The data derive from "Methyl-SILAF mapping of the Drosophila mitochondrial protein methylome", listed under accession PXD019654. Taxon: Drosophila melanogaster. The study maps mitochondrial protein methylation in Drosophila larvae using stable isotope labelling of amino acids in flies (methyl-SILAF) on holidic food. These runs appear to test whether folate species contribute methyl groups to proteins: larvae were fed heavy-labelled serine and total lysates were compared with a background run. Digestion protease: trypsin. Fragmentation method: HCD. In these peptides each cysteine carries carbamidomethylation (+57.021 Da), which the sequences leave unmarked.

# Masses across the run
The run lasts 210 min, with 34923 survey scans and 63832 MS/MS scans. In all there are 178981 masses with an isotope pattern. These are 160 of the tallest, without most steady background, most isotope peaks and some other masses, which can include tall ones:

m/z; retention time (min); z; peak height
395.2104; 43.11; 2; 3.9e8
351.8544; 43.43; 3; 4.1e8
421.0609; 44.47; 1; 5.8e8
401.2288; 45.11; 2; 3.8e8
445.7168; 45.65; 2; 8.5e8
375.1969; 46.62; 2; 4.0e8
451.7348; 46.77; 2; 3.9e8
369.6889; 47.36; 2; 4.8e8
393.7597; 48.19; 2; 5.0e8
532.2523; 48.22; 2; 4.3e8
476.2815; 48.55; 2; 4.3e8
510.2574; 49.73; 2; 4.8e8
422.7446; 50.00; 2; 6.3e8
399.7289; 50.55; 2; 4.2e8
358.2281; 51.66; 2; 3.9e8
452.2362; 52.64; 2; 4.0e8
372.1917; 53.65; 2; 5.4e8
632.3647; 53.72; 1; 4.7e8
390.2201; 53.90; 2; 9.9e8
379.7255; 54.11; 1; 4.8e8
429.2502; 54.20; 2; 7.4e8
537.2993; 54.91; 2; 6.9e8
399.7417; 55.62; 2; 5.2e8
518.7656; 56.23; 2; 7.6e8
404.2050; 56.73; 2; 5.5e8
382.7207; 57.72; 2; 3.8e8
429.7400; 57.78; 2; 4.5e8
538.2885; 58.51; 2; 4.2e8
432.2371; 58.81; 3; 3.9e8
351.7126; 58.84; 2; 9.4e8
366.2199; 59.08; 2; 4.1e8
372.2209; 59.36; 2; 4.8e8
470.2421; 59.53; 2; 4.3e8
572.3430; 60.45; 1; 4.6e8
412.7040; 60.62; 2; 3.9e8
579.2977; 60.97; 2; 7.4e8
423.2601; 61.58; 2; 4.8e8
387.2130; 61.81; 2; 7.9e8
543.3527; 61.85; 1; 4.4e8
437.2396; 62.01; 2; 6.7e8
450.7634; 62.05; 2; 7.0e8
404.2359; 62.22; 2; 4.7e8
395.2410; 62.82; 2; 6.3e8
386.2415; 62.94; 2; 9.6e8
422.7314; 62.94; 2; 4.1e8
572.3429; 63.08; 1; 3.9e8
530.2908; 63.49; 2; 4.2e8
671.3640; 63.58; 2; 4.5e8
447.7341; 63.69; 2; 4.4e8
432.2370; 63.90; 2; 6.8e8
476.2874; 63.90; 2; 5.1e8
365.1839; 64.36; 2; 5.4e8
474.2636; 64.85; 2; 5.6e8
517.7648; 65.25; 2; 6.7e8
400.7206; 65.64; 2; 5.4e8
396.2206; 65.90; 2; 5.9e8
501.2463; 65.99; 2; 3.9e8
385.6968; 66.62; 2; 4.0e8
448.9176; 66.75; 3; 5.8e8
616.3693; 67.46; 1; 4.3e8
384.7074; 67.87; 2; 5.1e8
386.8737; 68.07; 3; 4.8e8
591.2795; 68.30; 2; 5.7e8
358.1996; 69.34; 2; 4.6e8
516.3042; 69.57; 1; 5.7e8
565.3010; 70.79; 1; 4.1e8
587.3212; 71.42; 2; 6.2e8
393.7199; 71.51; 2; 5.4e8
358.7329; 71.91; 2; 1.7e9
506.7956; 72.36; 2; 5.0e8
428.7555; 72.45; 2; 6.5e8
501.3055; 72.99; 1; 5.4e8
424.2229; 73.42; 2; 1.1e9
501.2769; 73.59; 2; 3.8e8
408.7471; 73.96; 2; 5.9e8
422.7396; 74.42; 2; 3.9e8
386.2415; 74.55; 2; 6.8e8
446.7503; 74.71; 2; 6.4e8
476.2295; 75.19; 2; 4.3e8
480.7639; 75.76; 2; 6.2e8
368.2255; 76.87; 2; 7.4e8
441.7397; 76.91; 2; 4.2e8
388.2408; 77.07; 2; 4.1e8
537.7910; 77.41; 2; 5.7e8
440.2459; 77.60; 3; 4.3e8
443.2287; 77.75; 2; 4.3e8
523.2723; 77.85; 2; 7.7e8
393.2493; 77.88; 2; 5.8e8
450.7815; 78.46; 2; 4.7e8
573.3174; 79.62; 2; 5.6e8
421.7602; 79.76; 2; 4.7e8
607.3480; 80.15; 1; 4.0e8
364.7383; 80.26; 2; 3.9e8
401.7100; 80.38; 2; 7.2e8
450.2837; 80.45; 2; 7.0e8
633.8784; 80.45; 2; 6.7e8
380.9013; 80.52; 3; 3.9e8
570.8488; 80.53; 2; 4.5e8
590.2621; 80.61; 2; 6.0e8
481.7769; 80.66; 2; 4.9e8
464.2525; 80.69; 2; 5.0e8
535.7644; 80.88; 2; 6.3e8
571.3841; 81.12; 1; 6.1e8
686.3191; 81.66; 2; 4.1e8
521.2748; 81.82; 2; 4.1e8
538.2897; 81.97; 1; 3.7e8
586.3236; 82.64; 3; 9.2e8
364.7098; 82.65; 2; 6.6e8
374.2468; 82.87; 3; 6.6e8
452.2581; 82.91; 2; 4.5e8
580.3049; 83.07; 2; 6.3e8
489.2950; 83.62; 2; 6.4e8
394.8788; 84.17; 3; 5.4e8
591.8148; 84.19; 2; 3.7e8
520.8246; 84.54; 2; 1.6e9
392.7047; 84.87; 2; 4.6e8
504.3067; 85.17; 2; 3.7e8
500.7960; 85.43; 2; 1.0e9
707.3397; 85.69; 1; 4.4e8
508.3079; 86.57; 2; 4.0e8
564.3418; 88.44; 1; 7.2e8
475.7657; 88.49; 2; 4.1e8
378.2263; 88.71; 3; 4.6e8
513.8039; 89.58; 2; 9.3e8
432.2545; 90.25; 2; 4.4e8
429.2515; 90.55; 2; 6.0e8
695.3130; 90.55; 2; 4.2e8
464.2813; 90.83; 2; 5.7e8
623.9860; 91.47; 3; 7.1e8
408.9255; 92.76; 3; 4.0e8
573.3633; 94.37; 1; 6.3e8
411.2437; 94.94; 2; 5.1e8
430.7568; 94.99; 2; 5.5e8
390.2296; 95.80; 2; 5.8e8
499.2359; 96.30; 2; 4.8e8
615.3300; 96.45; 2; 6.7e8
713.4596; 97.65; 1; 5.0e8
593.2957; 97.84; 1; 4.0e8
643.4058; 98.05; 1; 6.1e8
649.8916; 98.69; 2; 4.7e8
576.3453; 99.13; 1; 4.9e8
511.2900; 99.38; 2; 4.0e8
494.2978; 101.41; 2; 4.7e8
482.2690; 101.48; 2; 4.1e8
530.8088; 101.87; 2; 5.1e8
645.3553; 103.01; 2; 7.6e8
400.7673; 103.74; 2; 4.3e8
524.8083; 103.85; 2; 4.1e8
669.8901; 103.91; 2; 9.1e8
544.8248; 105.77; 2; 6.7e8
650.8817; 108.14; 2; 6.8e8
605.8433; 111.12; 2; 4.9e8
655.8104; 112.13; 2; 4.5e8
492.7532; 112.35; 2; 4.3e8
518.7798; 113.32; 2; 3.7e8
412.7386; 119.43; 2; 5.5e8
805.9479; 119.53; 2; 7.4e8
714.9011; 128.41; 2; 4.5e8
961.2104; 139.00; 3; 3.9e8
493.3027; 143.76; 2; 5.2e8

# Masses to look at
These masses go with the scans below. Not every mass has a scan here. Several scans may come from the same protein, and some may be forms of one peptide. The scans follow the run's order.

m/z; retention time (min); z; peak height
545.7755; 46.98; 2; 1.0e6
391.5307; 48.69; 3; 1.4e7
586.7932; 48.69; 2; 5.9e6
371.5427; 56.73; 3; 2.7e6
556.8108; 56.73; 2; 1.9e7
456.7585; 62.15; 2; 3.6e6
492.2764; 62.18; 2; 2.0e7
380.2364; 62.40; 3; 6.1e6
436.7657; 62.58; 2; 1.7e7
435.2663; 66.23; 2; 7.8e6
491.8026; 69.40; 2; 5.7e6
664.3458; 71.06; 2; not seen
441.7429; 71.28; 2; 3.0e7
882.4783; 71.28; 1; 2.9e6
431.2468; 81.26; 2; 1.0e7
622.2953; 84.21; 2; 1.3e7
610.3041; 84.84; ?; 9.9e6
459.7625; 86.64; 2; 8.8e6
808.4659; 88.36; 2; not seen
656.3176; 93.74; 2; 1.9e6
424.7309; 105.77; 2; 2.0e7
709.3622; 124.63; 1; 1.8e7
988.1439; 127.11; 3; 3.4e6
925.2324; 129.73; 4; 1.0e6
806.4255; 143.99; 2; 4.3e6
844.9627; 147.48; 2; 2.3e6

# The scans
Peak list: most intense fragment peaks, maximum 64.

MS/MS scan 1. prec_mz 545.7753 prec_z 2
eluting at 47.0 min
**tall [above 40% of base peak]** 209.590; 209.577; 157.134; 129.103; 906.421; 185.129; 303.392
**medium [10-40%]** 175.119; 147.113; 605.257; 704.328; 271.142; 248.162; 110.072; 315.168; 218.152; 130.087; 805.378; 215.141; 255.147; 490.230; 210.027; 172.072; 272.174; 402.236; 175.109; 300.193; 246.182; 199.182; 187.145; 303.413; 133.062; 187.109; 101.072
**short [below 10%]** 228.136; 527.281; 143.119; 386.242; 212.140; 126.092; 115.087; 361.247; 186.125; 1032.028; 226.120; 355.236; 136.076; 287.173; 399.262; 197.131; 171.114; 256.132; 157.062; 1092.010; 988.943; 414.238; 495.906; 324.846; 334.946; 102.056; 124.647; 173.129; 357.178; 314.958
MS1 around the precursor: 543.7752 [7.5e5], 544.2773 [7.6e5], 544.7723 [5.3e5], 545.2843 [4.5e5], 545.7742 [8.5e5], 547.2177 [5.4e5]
Best hit: ALTTVDNNDK
Confidence: 99%
Protein: Large ribosomal subunit protein eL8 (RpL7A, P46223)
Peak identities: {"157.134": "a2", "129.103": "y1-H2O", "906.421": "y8", "185.129": "b2", "147.113": "y1", "605.257": "y5", "704.328": "y6", "130.087": "y1-NH3", "805.378": "y7", "490.230": "y4"}

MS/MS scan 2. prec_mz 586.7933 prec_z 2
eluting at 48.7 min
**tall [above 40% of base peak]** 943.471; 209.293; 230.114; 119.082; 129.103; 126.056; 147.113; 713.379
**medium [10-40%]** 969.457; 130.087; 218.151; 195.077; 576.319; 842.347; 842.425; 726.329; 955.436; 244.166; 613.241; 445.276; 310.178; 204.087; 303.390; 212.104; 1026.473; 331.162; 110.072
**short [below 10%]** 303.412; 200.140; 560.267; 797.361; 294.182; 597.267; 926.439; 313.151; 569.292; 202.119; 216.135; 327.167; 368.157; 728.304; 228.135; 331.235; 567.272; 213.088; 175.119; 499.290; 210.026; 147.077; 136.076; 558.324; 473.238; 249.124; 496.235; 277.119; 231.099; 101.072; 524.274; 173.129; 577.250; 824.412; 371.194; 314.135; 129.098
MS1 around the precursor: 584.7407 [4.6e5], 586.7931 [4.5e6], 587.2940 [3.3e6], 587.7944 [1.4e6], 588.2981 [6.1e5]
Best hit: TQTEHMNLAK
Confidence: 99%
Protein: Small ribosomal subunit protein uS7m (mRpS7, Q9VKX4)
Peak identities: {"943.471": "y8", "230.114": "b2", "129.103": "y1-H2O", "147.113": "y1", "713.379": "y6", "130.087": "y1-NH3", "218.151": "y2", "576.319": "y5", "842.347": "b7", "842.425": "y7", "955.436": "b8", "445.276": "y4", "212.104": "b2-H2O", "1026.473": "b9", "331.162": "b3", "110.072": "immonium H", "200.140": "y2-H2O", "597.267": "b5", "926.439": "y8-NH3", "313.151": "b3-H2O", "202.119": "a2", "368.157": "int(TEH)", "728.304": "b6", "228.135": "int(NL)", "331.235": "y3", "213.088": "b2-NH3", "496.235": "int(HMNL)", "231.099": "int(TE)", "101.072": "immonium Q", "824.412": "y7-H2O", "314.135": "b3-NH3"}

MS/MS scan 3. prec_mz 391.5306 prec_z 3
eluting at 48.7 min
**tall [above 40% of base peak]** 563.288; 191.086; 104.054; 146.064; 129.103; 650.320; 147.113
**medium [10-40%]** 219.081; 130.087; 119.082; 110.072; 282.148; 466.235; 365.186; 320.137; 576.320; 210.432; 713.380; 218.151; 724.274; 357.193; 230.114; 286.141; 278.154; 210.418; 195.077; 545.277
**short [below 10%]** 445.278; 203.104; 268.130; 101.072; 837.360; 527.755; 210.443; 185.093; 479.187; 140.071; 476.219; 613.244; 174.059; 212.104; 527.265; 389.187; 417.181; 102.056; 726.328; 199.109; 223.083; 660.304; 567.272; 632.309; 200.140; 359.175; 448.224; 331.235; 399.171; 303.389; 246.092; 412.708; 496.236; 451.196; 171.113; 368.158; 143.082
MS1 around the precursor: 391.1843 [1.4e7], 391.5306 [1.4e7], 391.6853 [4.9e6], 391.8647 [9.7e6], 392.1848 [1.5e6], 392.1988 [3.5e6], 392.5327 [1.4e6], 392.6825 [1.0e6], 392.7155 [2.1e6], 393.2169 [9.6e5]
The same neutral mass as scan 2, at another charge and at about the same time. Shared peaks include scan 2's b2, y1, y2, y3, y4, y5 and y6.
Best hit: TQTEHMNLAK
Confidence: 99%
Protein: Small ribosomal subunit protein uS7m (mRpS7, Q9VKX4)
Peak identities: {"104.054": "immonium M", "129.103": "y1-H2O", "147.113": "y1", "130.087": "y1-NH3", "110.072": "immonium H", "576.320": "y5", "713.380": "y6", "218.151": "y2", "357.193": "y6²⁺", "230.114": "b2", "445.278": "y4", "101.072": "immonium Q", "527.755": "y9-NH3²⁺", "212.104": "b2-H2O", "527.265": "y9-H2O²⁺", "102.056": "immonium E", "200.140": "y2-H2O", "359.175": "int(MNL)", "331.235": "y3", "412.708": "y7-H2O²⁺", "496.236": "int(HMNL)", "368.158": "int(TEH)"}

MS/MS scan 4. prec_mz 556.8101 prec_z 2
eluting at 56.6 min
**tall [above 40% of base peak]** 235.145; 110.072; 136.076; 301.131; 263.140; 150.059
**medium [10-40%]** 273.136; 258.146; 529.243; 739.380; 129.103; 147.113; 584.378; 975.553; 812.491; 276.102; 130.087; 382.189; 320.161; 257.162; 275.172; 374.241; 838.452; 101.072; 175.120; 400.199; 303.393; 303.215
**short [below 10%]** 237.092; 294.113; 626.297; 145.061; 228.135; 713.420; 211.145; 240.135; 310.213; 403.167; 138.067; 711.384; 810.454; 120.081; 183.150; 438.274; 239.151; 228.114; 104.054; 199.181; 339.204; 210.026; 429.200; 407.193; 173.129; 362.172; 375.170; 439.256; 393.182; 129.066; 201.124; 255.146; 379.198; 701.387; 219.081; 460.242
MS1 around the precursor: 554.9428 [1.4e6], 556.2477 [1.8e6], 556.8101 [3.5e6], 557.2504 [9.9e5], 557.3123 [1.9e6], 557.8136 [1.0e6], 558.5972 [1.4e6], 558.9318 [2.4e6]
Best hit: HYVEPIVQK
Confidence: 99%
Protein: Small ribosomal subunit protein uS7m (mRpS7, Q9VKX4)
Peak identities: {"235.145": "int(YV-CO)", "110.072": "immonium H", "136.076": "immonium Y", "301.131": "b2", "263.140": "int(YV)", "273.136": "a2", "258.146": "y2-NH3", "529.243": "b4", "739.380": "b6", "129.103": "y1-H2O", "147.113": "y1", "584.378": "y5", "975.553": "y8", "812.491": "y7", "130.087": "y1-NH3", "382.189": "b3-H2O", "257.162": "y2-H2O", "275.172": "y2", "374.241": "y3", "838.452": "b7", "101.072": "immonium Q", "400.199": "b3", "626.297": "b5", "228.135": "int(VQ)", "713.420": "y6", "211.145": "int(PI)", "310.213": "int(PIV)", "711.384": "a6", "810.454": "a7", "183.150": "int(PI-CO)", "438.274": "int(PIVQ)", "439.256": "int(VEPI)"}

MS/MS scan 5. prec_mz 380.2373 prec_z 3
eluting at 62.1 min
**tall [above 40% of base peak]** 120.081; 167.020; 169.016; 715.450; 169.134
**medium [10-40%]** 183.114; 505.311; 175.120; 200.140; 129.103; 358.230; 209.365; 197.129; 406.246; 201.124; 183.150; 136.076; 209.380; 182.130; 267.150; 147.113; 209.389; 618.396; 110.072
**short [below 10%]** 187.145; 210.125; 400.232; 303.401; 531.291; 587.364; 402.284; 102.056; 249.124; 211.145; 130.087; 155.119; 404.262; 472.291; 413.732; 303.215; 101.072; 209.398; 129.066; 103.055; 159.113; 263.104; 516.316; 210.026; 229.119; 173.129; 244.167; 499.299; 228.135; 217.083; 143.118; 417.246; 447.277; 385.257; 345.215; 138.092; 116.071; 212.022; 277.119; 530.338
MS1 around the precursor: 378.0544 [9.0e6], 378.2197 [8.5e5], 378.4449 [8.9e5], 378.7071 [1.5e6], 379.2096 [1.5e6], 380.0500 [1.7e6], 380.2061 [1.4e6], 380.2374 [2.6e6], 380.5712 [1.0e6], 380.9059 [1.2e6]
Best hit: QVPVPITTKR
Confidence: 99%
Protein: Small ribosomal subunit protein uS7m (mRpS7, Q9VKX4)
Peak identities: {"715.450": "y6", "505.311": "y4", "175.120": "y1", "200.140": "a2", "358.230": "y6²⁺", "406.246": "b4-H2O", "618.396": "y5", "210.125": "b2-H2O", "404.262": "y3", "303.215": "y2", "101.072": "a1", "228.135": "b2"}

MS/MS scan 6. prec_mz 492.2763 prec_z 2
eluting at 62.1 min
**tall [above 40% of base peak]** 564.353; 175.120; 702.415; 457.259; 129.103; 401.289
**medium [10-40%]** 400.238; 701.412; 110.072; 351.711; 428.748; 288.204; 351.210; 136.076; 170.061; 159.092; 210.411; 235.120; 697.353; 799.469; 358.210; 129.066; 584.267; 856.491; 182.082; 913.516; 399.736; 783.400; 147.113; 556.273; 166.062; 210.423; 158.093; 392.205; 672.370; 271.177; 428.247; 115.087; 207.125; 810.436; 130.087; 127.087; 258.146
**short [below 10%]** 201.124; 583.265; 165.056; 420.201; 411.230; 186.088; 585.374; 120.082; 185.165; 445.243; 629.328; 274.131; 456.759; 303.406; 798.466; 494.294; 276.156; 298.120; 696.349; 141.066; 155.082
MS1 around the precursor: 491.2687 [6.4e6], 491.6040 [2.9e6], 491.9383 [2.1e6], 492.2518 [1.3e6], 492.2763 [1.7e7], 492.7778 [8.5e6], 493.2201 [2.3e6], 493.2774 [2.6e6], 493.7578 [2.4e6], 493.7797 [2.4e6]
Best hit: AGGPHYILR
Confidence: 99%
Protein: Multifunctional fusion protein (P5CDh1, Q8T3P0)
Peak identities: {"564.353": "y4", "175.120": "y1", "401.289": "y3", "701.412": "y5", "110.072": "immonium H", "288.204": "y2", "351.210": "y5²⁺", "136.076": "immonium Y", "129.066": "b2", "399.736": "y6²⁺", "158.093": "a3", "392.205": "a5", "271.177": "y2-NH3", "428.247": "y7²⁺", "583.265": "b6", "420.201": "b5", "186.088": "b3", "456.759": "y8²⁺", "798.466": "y6", "696.349": "b7"}

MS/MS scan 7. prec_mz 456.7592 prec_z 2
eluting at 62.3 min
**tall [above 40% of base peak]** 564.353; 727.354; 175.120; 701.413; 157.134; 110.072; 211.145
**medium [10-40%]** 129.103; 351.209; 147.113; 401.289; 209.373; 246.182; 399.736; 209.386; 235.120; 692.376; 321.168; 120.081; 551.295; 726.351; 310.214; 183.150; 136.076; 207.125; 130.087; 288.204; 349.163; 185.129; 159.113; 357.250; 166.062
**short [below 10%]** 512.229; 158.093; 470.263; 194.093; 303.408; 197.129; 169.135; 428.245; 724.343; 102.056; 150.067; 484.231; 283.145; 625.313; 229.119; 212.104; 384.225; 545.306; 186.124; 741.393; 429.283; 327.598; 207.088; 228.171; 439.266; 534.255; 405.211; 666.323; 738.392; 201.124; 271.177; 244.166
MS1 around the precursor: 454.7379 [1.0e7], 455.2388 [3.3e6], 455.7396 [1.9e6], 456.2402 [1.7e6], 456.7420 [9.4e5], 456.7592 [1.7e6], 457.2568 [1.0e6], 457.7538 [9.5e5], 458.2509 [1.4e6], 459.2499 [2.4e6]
Relative to scan 6, this peptide measures about 71.03 Da lighter. The two peak together, so the shorter may have broken off the longer in the ion source. Recurring here: that scan's y1, y2, y3, y4, y5, y5²⁺, y6²⁺ and y7²⁺. Shifted by that mass: that scan's b5 to 349.163 (b4 here), b6 to 512.229 (b5 here), b7 to 625.313 (b6 here).
Best hit: GGPHYILR
Confidence: 99%
Protein: Multifunctional fusion protein (P5CDh1, Q8T3P0)
Peak identities: {"564.353": "y4", "175.120": "y1", "701.413": "y5", "110.072": "immonium H", "351.209": "y5²⁺", "401.289": "y3", "399.736": "y6²⁺", "321.168": "a4", "136.076": "immonium Y", "288.204": "y2", "349.163": "b4", "512.229": "b5", "158.093": "y1-NH3", "194.093": "b3-H2O", "428.245": "y7²⁺", "484.231": "a5", "625.313": "b6", "212.104": "b3", "738.392": "b7", "271.177": "y2-NH3"}

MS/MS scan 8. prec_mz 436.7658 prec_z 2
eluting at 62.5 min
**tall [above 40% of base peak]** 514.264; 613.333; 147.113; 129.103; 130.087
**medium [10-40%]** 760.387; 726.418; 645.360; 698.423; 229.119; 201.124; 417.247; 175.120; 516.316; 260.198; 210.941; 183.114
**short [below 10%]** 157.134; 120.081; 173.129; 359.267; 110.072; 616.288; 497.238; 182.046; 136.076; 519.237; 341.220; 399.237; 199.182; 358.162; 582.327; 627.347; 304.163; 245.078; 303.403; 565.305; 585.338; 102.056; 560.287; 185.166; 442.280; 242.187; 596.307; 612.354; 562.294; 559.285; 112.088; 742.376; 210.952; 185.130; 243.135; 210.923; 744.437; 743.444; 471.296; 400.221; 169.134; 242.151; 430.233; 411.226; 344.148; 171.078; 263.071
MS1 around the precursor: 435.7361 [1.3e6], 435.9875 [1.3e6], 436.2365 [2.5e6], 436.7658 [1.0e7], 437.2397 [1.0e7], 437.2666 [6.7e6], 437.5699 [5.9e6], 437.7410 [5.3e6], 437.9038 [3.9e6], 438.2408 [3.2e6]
Best hit: RLEDVIK
Confidence: 95%
Protein: Thioredoxin-2 (Trx2, Q9V429)
Peak identities: {"514.264": "b4", "613.333": "b5", "147.113": "y1", "129.103": "y1-H2O", "130.087": "y1-NH3", "726.418": "b6", "698.423": "a6", "260.198": "y2", "359.267": "y3", "497.238": "b4-NH3", "399.237": "b3", "358.162": "int(LED)", "245.078": "int(ED)", "585.338": "a5", "102.056": "immonium E", "242.187": "y2-H2O", "596.307": "b5-NH3", "112.088": "immonium R-NH3", "243.135": "int(LE)", "344.148": "int(EDV)"}

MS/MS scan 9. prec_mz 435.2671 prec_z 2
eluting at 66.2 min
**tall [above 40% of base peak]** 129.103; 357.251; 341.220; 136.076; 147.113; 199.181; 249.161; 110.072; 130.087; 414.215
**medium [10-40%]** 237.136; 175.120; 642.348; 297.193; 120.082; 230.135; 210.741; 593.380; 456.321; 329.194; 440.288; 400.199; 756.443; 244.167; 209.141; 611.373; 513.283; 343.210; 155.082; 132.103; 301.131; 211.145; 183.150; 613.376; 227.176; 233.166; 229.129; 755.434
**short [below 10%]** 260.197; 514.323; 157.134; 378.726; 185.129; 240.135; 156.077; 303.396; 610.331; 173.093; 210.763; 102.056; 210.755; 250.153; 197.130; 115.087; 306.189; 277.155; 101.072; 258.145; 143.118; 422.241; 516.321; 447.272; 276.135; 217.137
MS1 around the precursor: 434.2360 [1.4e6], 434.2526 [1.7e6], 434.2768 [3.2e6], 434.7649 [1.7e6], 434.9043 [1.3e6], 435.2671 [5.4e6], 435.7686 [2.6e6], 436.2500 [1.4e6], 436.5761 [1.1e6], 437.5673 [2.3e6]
Best hit: LYHVPIK
Confidence: 99%
Protein: Small ribosomal subunit protein uS7m (mRpS7, Q9VKX4)
Peak identities: {"129.103": "y1-H2O", "357.251": "y3", "136.076": "immonium Y", "147.113": "y1", "249.161": "a2", "110.072": "immonium H", "130.087": "y1-NH3", "414.215": "b3", "237.136": "int(HV)", "297.193": "y5²⁺", "593.380": "y5", "456.321": "y4", "400.199": "int(YHV)", "756.443": "y6", "209.141": "int(HV-CO)", "513.283": "b4", "301.131": "int(YH)", "211.145": "int(PI)", "183.150": "int(PI-CO)", "260.197": "y2", "378.726": "y6²⁺", "610.331": "b5", "197.130": "int(VP)", "277.155": "b2", "447.272": "int(HVPI)"}

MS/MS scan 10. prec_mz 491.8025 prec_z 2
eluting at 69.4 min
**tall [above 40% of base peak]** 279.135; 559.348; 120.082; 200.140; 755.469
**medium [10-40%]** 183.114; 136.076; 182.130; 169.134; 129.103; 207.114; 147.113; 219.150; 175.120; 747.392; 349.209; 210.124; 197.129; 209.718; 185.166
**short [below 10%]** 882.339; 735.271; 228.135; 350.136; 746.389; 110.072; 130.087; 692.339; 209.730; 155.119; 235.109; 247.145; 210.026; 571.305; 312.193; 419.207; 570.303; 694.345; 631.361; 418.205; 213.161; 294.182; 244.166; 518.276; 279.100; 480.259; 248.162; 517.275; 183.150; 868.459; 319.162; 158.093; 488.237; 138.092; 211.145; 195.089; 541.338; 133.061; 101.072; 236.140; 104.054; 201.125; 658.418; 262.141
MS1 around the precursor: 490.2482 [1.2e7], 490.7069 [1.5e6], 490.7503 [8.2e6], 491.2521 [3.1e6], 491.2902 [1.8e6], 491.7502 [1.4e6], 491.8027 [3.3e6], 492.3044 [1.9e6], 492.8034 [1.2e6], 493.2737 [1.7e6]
Relative to scan 5, the neutral mass is about 156.10 Da lighter. Recurring here: scan 5's b2. Moved by the same mass: that scan's y2 to 147.113 (y1 here), y3 to 248.162 (y2 here), y4 to 349.209 (y3 here), y6 to 559.348 (y5 here).
Best hit: QVPVPITTK
Confidence: 99%
Protein: Small ribosomal subunit protein uS7m (mRpS7, Q9VKX4)
Peak identities: {"559.348": "y5", "200.140": "a2", "755.469": "y7", "129.103": "y1-H2O", "147.113": "y1", "349.209": "y3", "210.124": "b2-H2O", "228.135": "b2", "130.087": "y1-NH3", "312.193": "int(PIT)", "294.182": "int(PVP)", "248.162": "y2", "541.338": "y5-H2O", "101.072": "a1", "658.418": "y6"}

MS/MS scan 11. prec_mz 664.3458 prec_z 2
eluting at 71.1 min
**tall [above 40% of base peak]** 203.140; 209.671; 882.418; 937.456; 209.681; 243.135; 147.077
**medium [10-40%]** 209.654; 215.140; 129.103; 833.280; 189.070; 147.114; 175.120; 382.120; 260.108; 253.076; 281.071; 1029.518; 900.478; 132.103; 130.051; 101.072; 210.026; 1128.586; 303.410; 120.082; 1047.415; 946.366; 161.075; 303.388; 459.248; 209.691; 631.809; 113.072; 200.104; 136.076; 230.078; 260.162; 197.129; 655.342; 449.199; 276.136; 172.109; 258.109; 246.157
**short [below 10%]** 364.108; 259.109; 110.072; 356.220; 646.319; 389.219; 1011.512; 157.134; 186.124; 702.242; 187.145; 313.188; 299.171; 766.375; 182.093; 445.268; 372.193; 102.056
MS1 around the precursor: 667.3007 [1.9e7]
Best hit: QAVENCRPLLQ
Confidence: 99%
Protein: Small ribosomal subunit protein uS7m (mRpS7, Q9VKX4)
Peak identities: {"243.135": "y2-NH3", "147.077": "y1", "1029.518": "y8", "900.478": "y7", "130.051": "y1-NH3", "101.072": "a1", "1128.586": "y9", "200.104": "b2", "260.162": "y2", "655.342": "parent-H2O²⁺", "172.109": "a2", "356.220": "y3-NH3", "1011.512": "y8-H2O", "299.171": "b3", "182.093": "b2-H2O", "102.056": "immonium E"}

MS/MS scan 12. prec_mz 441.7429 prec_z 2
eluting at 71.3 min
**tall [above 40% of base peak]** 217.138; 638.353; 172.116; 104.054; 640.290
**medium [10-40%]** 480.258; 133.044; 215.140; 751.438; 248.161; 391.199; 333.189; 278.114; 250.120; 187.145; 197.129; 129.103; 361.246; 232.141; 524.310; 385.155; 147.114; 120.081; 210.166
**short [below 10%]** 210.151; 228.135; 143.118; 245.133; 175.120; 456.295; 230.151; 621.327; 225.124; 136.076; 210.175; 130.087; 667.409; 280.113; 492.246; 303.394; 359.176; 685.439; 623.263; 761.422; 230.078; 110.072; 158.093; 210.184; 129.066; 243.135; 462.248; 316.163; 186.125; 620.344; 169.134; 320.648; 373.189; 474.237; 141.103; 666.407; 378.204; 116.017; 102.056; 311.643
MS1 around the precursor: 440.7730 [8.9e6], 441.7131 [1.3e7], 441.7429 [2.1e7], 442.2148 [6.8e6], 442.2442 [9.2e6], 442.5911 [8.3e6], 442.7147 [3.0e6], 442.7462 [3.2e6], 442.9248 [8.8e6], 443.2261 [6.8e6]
Best hit: MINYITK
Confidence: 99%
Protein: Small ribosomal subunit protein uS7m (mRpS7, Q9VKX4)
Peak identities: {"217.138": "a2", "638.353": "y5", "104.054": "immonium M", "751.438": "y6", "248.161": "y2", "391.199": "int(INY)", "129.103": "y1-H2O", "361.246": "y3", "524.310": "y4", "147.114": "y1", "245.133": "b2", "230.151": "y2-H2O", "621.327": "y5-NH3", "136.076": "immonium Y", "130.087": "y1-NH3", "492.246": "int(NYIT)", "359.176": "b3", "620.344": "y5-H2O", "378.204": "int(YIT)"}

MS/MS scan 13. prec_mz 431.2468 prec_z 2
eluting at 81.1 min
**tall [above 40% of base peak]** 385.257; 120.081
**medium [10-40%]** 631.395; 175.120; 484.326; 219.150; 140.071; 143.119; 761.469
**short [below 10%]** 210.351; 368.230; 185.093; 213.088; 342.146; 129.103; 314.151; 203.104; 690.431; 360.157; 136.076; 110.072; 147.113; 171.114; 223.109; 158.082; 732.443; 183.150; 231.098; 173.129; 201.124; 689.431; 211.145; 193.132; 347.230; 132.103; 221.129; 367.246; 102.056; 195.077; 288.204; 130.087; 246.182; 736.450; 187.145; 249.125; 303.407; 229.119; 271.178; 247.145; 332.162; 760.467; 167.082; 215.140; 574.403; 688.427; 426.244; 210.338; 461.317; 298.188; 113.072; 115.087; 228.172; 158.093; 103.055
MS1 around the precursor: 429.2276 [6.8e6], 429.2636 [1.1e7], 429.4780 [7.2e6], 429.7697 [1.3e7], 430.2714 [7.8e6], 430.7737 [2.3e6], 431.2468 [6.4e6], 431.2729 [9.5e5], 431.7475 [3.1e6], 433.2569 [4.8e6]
Best hit: ETFVPLR
Confidence: 99%
Protein: Multifunctional fusion protein (P5CDh1, Q8T3P0)
Peak identities: {"385.257": "y3", "120.081": "immonium F", "631.395": "y5", "175.120": "y1", "484.326": "y4", "219.150": "int(FV-CO)", "368.230": "y3-NH3", "213.088": "b2-H2O", "203.104": "a2", "360.157": "b3-H2O", "732.443": "y6", "183.150": "int(PL-CO)", "231.098": "b2", "211.145": "int(PL)", "221.129": "int(TF-CO)", "367.246": "y3-H2O", "102.056": "a1", "288.204": "y2", "249.125": "int(TF)", "271.178": "y2-NH3", "247.145": "int(FV)", "158.093": "y1-NH3"}

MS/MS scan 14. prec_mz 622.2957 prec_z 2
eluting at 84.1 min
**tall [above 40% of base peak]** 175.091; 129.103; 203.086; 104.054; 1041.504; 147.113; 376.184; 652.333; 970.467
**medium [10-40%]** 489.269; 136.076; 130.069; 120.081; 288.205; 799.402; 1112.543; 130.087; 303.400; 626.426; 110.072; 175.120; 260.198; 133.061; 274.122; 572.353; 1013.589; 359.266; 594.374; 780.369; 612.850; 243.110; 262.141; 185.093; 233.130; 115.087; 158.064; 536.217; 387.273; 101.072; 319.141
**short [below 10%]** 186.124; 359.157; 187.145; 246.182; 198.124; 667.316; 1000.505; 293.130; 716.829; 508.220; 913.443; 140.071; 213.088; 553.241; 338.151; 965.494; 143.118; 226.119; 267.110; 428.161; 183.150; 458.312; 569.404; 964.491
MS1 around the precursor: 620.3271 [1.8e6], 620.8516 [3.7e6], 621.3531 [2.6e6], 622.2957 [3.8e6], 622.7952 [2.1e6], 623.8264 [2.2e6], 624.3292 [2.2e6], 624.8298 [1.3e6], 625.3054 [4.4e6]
Best hit: MAAGNFYINDK
Confidence: 99%
Protein: Multifunctional fusion protein (P5CDh1, Q8T3P0)
Peak identities: {"175.091": "a2", "129.103": "y1-H2O", "203.086": "b2", "104.054": "immonium M", "1041.504": "y9", "147.113": "y1", "376.184": "y3", "652.333": "y5", "970.467": "y8", "489.269": "y4", "136.076": "immonium Y", "120.081": "immonium F", "799.402": "y6", "1112.543": "y10", "130.087": "y1-NH3", "274.122": "b3", "243.110": "int(AGN)", "262.141": "y2", "319.141": "int(GNF)", "359.157": "y3-NH3", "913.443": "y7", "428.161": "b5-NH3"}

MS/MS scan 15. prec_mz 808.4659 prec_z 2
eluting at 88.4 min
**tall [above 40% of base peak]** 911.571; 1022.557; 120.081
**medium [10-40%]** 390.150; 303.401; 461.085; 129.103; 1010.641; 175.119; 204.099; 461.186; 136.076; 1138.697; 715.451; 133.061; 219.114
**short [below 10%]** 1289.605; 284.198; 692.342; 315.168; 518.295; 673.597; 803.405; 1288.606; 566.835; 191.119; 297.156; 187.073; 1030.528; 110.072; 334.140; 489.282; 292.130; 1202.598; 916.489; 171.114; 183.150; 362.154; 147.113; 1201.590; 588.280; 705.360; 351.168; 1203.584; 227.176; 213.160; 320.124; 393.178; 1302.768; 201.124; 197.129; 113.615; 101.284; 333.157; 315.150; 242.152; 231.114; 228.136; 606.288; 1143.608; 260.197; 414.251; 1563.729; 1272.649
Relative to scan 5, this peptide measures about 477.23 Da heavier. The peaks in common include that scan's y1 and y6. Moved by the same mass: that scan's b2 to 705.360 (b7 here).
Best hit: GGVTYQVPVPITTKR
Confidence: 90%
Protein: Small ribosomal subunit protein uS7m (mRpS7, Q9VKX4)
Peak identities: {"911.571": "y8", "1010.641": "y9", "175.119": "y1", "136.076": "immonium Y", "1138.697": "y10", "715.451": "y6", "315.168": "b4", "297.156": "b4-H2O", "588.280": "b6-H2O", "705.360": "b7", "393.178": "int(TYQ)", "606.288": "b6"}

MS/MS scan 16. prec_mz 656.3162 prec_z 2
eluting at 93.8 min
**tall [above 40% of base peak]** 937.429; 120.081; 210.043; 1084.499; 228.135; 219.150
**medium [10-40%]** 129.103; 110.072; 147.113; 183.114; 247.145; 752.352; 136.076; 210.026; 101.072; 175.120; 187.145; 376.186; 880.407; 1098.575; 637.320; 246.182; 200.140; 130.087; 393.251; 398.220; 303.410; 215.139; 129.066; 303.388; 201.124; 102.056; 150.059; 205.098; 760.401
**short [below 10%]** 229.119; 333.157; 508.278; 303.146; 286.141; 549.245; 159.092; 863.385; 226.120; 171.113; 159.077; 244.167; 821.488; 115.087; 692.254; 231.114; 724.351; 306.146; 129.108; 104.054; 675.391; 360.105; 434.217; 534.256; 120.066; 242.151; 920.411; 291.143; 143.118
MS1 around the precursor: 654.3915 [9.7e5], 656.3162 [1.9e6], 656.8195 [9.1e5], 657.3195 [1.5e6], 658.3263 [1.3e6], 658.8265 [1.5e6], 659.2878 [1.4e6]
Best hit: GAVFGQDEDFVK
Confidence: 99%
Protein: Multifunctional fusion protein (P5CDh1, Q8T3P0)
Peak identities: {"937.429": "y8", "120.081": "immonium F", "1084.499": "y9", "228.135": "b3", "219.150": "int(VF-CO)", "129.103": "y1-H2O", "147.113": "y1", "247.145": "int(VF)", "752.352": "y6", "101.072": "a2", "880.407": "y7", "637.320": "y5", "246.182": "y2", "200.140": "a3", "130.087": "y1-NH3", "393.251": "y3", "129.066": "b2", "102.056": "immonium E", "205.098": "int(FG)", "333.157": "int(FGQ)", "508.278": "y4", "863.385": "y7-NH3", "171.113": "int(AV)", "360.105": "int(DED)", "920.411": "y8-NH3", "143.118": "int(AV-CO)"}

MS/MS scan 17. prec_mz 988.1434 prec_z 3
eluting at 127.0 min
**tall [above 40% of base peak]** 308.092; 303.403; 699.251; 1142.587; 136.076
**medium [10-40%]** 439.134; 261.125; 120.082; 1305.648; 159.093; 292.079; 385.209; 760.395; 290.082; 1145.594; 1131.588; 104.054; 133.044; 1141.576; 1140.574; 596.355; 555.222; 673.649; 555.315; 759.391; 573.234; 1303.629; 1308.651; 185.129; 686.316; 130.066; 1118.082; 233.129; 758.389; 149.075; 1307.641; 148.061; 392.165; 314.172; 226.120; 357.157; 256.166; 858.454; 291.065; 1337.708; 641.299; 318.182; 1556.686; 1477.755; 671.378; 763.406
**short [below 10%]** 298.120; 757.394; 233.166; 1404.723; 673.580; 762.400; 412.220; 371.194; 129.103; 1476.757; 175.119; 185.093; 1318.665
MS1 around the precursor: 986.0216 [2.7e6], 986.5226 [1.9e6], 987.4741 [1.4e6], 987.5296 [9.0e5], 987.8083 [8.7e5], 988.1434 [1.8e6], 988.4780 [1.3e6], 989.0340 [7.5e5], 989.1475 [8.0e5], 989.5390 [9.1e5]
Best hit: WTSPQSIKETFVPLRDVNYPYMCE as its M+2 isotope
Confidence: 90%
Protein: Multifunctional fusion protein (P5CDh1, Q8T3P0)
Peak identities: {"308.092": "y2", "699.251": "y5", "1142.587": "b10-H2O iso2", "136.076": "immonium Y", "439.134": "y3", "120.082": "immonium F", "1305.648": "b11", "159.093": "immonium W", "290.082": "y2-H2O", "1131.588": "b19²⁺", "104.054": "immonium M", "133.044": "immonium C(cam)", "1141.576": "b10-H2O iso1", "1140.574": "b10-H2O", "148.061": "y1", "392.165": "int(PYM)", "357.157": "b3-H2O", "1556.686": "y12", "1404.723": "b12"}

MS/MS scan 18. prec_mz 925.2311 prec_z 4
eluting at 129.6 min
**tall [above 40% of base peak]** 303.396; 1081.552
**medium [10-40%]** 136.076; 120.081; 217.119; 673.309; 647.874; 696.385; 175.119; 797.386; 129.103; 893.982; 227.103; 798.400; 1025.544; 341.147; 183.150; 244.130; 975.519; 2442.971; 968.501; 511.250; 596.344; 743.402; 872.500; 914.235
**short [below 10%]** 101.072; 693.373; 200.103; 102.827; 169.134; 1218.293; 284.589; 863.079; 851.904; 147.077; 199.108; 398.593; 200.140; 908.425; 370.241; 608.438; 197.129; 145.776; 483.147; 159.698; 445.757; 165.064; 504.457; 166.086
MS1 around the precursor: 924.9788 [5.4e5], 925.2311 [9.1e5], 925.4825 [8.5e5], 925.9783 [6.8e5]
Best hit: GLPENPNAFGPLTNLPDYTYLDGRPTPLGANQKR as its M+1 isotope
Confidence: 55%
Other contenders: none of these (confidence 45%)
Protein: Large ribosomal subunit protein mL52 (mRpL52, Q7JWG9), if the peptide is right
Peak identities: {"1081.552": "y19²⁺", "136.076": "immonium Y", "120.081": "immonium F", "647.874": "y12²⁺", "696.385": "y13-H2O²⁺", "175.119": "y1", "893.982": "y16²⁺", "341.147": "int(PEN)", "975.519": "y17²⁺", "511.250": "b5", "101.072": "immonium Q"}

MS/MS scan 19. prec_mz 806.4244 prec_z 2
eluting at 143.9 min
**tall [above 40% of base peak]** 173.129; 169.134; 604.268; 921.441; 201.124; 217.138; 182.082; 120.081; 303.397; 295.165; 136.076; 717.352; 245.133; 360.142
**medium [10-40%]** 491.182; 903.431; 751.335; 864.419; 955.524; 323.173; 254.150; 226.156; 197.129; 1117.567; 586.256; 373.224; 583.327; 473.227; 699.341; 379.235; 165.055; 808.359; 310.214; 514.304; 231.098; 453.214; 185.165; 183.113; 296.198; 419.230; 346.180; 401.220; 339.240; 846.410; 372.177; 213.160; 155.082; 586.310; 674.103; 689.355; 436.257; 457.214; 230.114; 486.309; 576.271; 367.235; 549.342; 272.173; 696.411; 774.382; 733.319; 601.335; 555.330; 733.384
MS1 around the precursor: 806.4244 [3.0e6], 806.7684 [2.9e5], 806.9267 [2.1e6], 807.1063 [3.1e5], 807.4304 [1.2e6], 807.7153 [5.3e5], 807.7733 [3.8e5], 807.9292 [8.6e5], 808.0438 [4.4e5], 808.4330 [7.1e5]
Best hit: IMTEEIFGPVLSIY
Confidence: 99%
Protein: Multifunctional fusion protein (P5CDh1, Q8T3P0)
Peak identities: {"604.268": "b5", "921.441": "b8", "217.138": "a2", "182.082": "y1", "120.081": "immonium F", "295.165": "y2", "136.076": "immonium Y", "717.352": "b6", "245.133": "b2", "360.142": "int(TEE)", "491.182": "int(MTEE)", "903.431": "b8-H2O", "864.419": "b7", "254.150": "int(GPV)", "1117.567": "b10", "586.256": "b5-H2O", "473.227": "int(TEEI)", "699.341": "b6-H2O", "310.214": "int(PVL)", "346.180": "b3", "401.220": "int(FGPV)", "846.410": "b7-H2O", "372.177": "int(EEI)", "689.355": "a6", "457.214": "b4-H2O", "576.271": "a5", "367.235": "int(GPVL)"}

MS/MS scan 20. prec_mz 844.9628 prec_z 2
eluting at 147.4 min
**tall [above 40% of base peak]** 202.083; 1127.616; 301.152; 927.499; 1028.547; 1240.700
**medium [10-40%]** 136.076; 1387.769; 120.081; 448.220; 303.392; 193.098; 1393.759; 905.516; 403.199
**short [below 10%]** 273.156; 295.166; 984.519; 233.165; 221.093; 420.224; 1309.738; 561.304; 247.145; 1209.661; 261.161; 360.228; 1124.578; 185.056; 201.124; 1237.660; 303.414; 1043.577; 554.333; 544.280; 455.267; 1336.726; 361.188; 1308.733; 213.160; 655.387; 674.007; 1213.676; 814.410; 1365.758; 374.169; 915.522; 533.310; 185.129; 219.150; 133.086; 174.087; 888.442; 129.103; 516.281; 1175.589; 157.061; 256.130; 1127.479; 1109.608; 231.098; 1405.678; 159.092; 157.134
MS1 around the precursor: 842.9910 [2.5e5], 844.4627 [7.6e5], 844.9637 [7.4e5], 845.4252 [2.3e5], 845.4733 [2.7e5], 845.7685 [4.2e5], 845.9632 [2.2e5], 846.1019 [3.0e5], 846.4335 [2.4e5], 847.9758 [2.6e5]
Best hit: not identified

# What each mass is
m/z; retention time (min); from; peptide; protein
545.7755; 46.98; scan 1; ALTTVDNNDK; RpL7A
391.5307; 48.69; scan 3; TQTEHMNLAK; mRpS7
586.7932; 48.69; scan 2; TQTEHMNLAK; mRpS7
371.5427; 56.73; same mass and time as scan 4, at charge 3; HYVEPIVQK; mRpS7
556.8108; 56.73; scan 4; HYVEPIVQK; mRpS7
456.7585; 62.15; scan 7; GGPHYILR; P5CDh1
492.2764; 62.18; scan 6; AGGPHYILR; P5CDh1
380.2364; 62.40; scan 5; QVPVPITTKR; mRpS7
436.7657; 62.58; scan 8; RLEDVIK; Trx2
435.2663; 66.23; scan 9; LYHVPIK; mRpS7
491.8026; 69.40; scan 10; QVPVPITTK; mRpS7
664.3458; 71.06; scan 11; QAVENCRPLLQ; mRpS7
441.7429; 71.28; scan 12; MINYITK; mRpS7
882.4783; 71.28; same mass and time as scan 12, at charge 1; MINYITK; mRpS7
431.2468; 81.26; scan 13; ETFVPLR; P5CDh1
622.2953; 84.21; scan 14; MAAGNFYINDK; P5CDh1
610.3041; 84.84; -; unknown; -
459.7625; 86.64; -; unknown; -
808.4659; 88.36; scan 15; GGVTYQVPVPITTKR; mRpS7
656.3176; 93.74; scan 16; GAVFGQDEDFVK; P5CDh1
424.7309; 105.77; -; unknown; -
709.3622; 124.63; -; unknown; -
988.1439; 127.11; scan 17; WTSPQSIKETFVPLRDVNYPYMCE as its M+2 isotope; P5CDh1
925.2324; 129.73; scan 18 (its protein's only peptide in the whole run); GLPENPNAFGPLTNLPDYTYLDGRPTPLGANQKR as its M+1 isotope (uncertain); mRpL52, if the peptide is right (rests on one peptide)
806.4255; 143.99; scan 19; IMTEEIFGPVLSIY; P5CDh1
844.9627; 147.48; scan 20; unknown; -

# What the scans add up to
- Scans 2, 3, 4, 5, 9, 10, 11, 12 and 15: 8 peptides of Small ribosomal subunit protein uS7m (mRpS7, Q9VKX4). These scans cover residues 26-34, 47-53, 72-78, 99-108, 124-134 and 141-155 of its 218 residues.
- Scans 6, 7, 13, 14, 16, 17 and 19: 7 peptides of Multifunctional fusion protein (P5CDh1, Q8T3P0). These scans cover residues 453-466, 490-501, 509-519 and 542-574 of its 574 residues.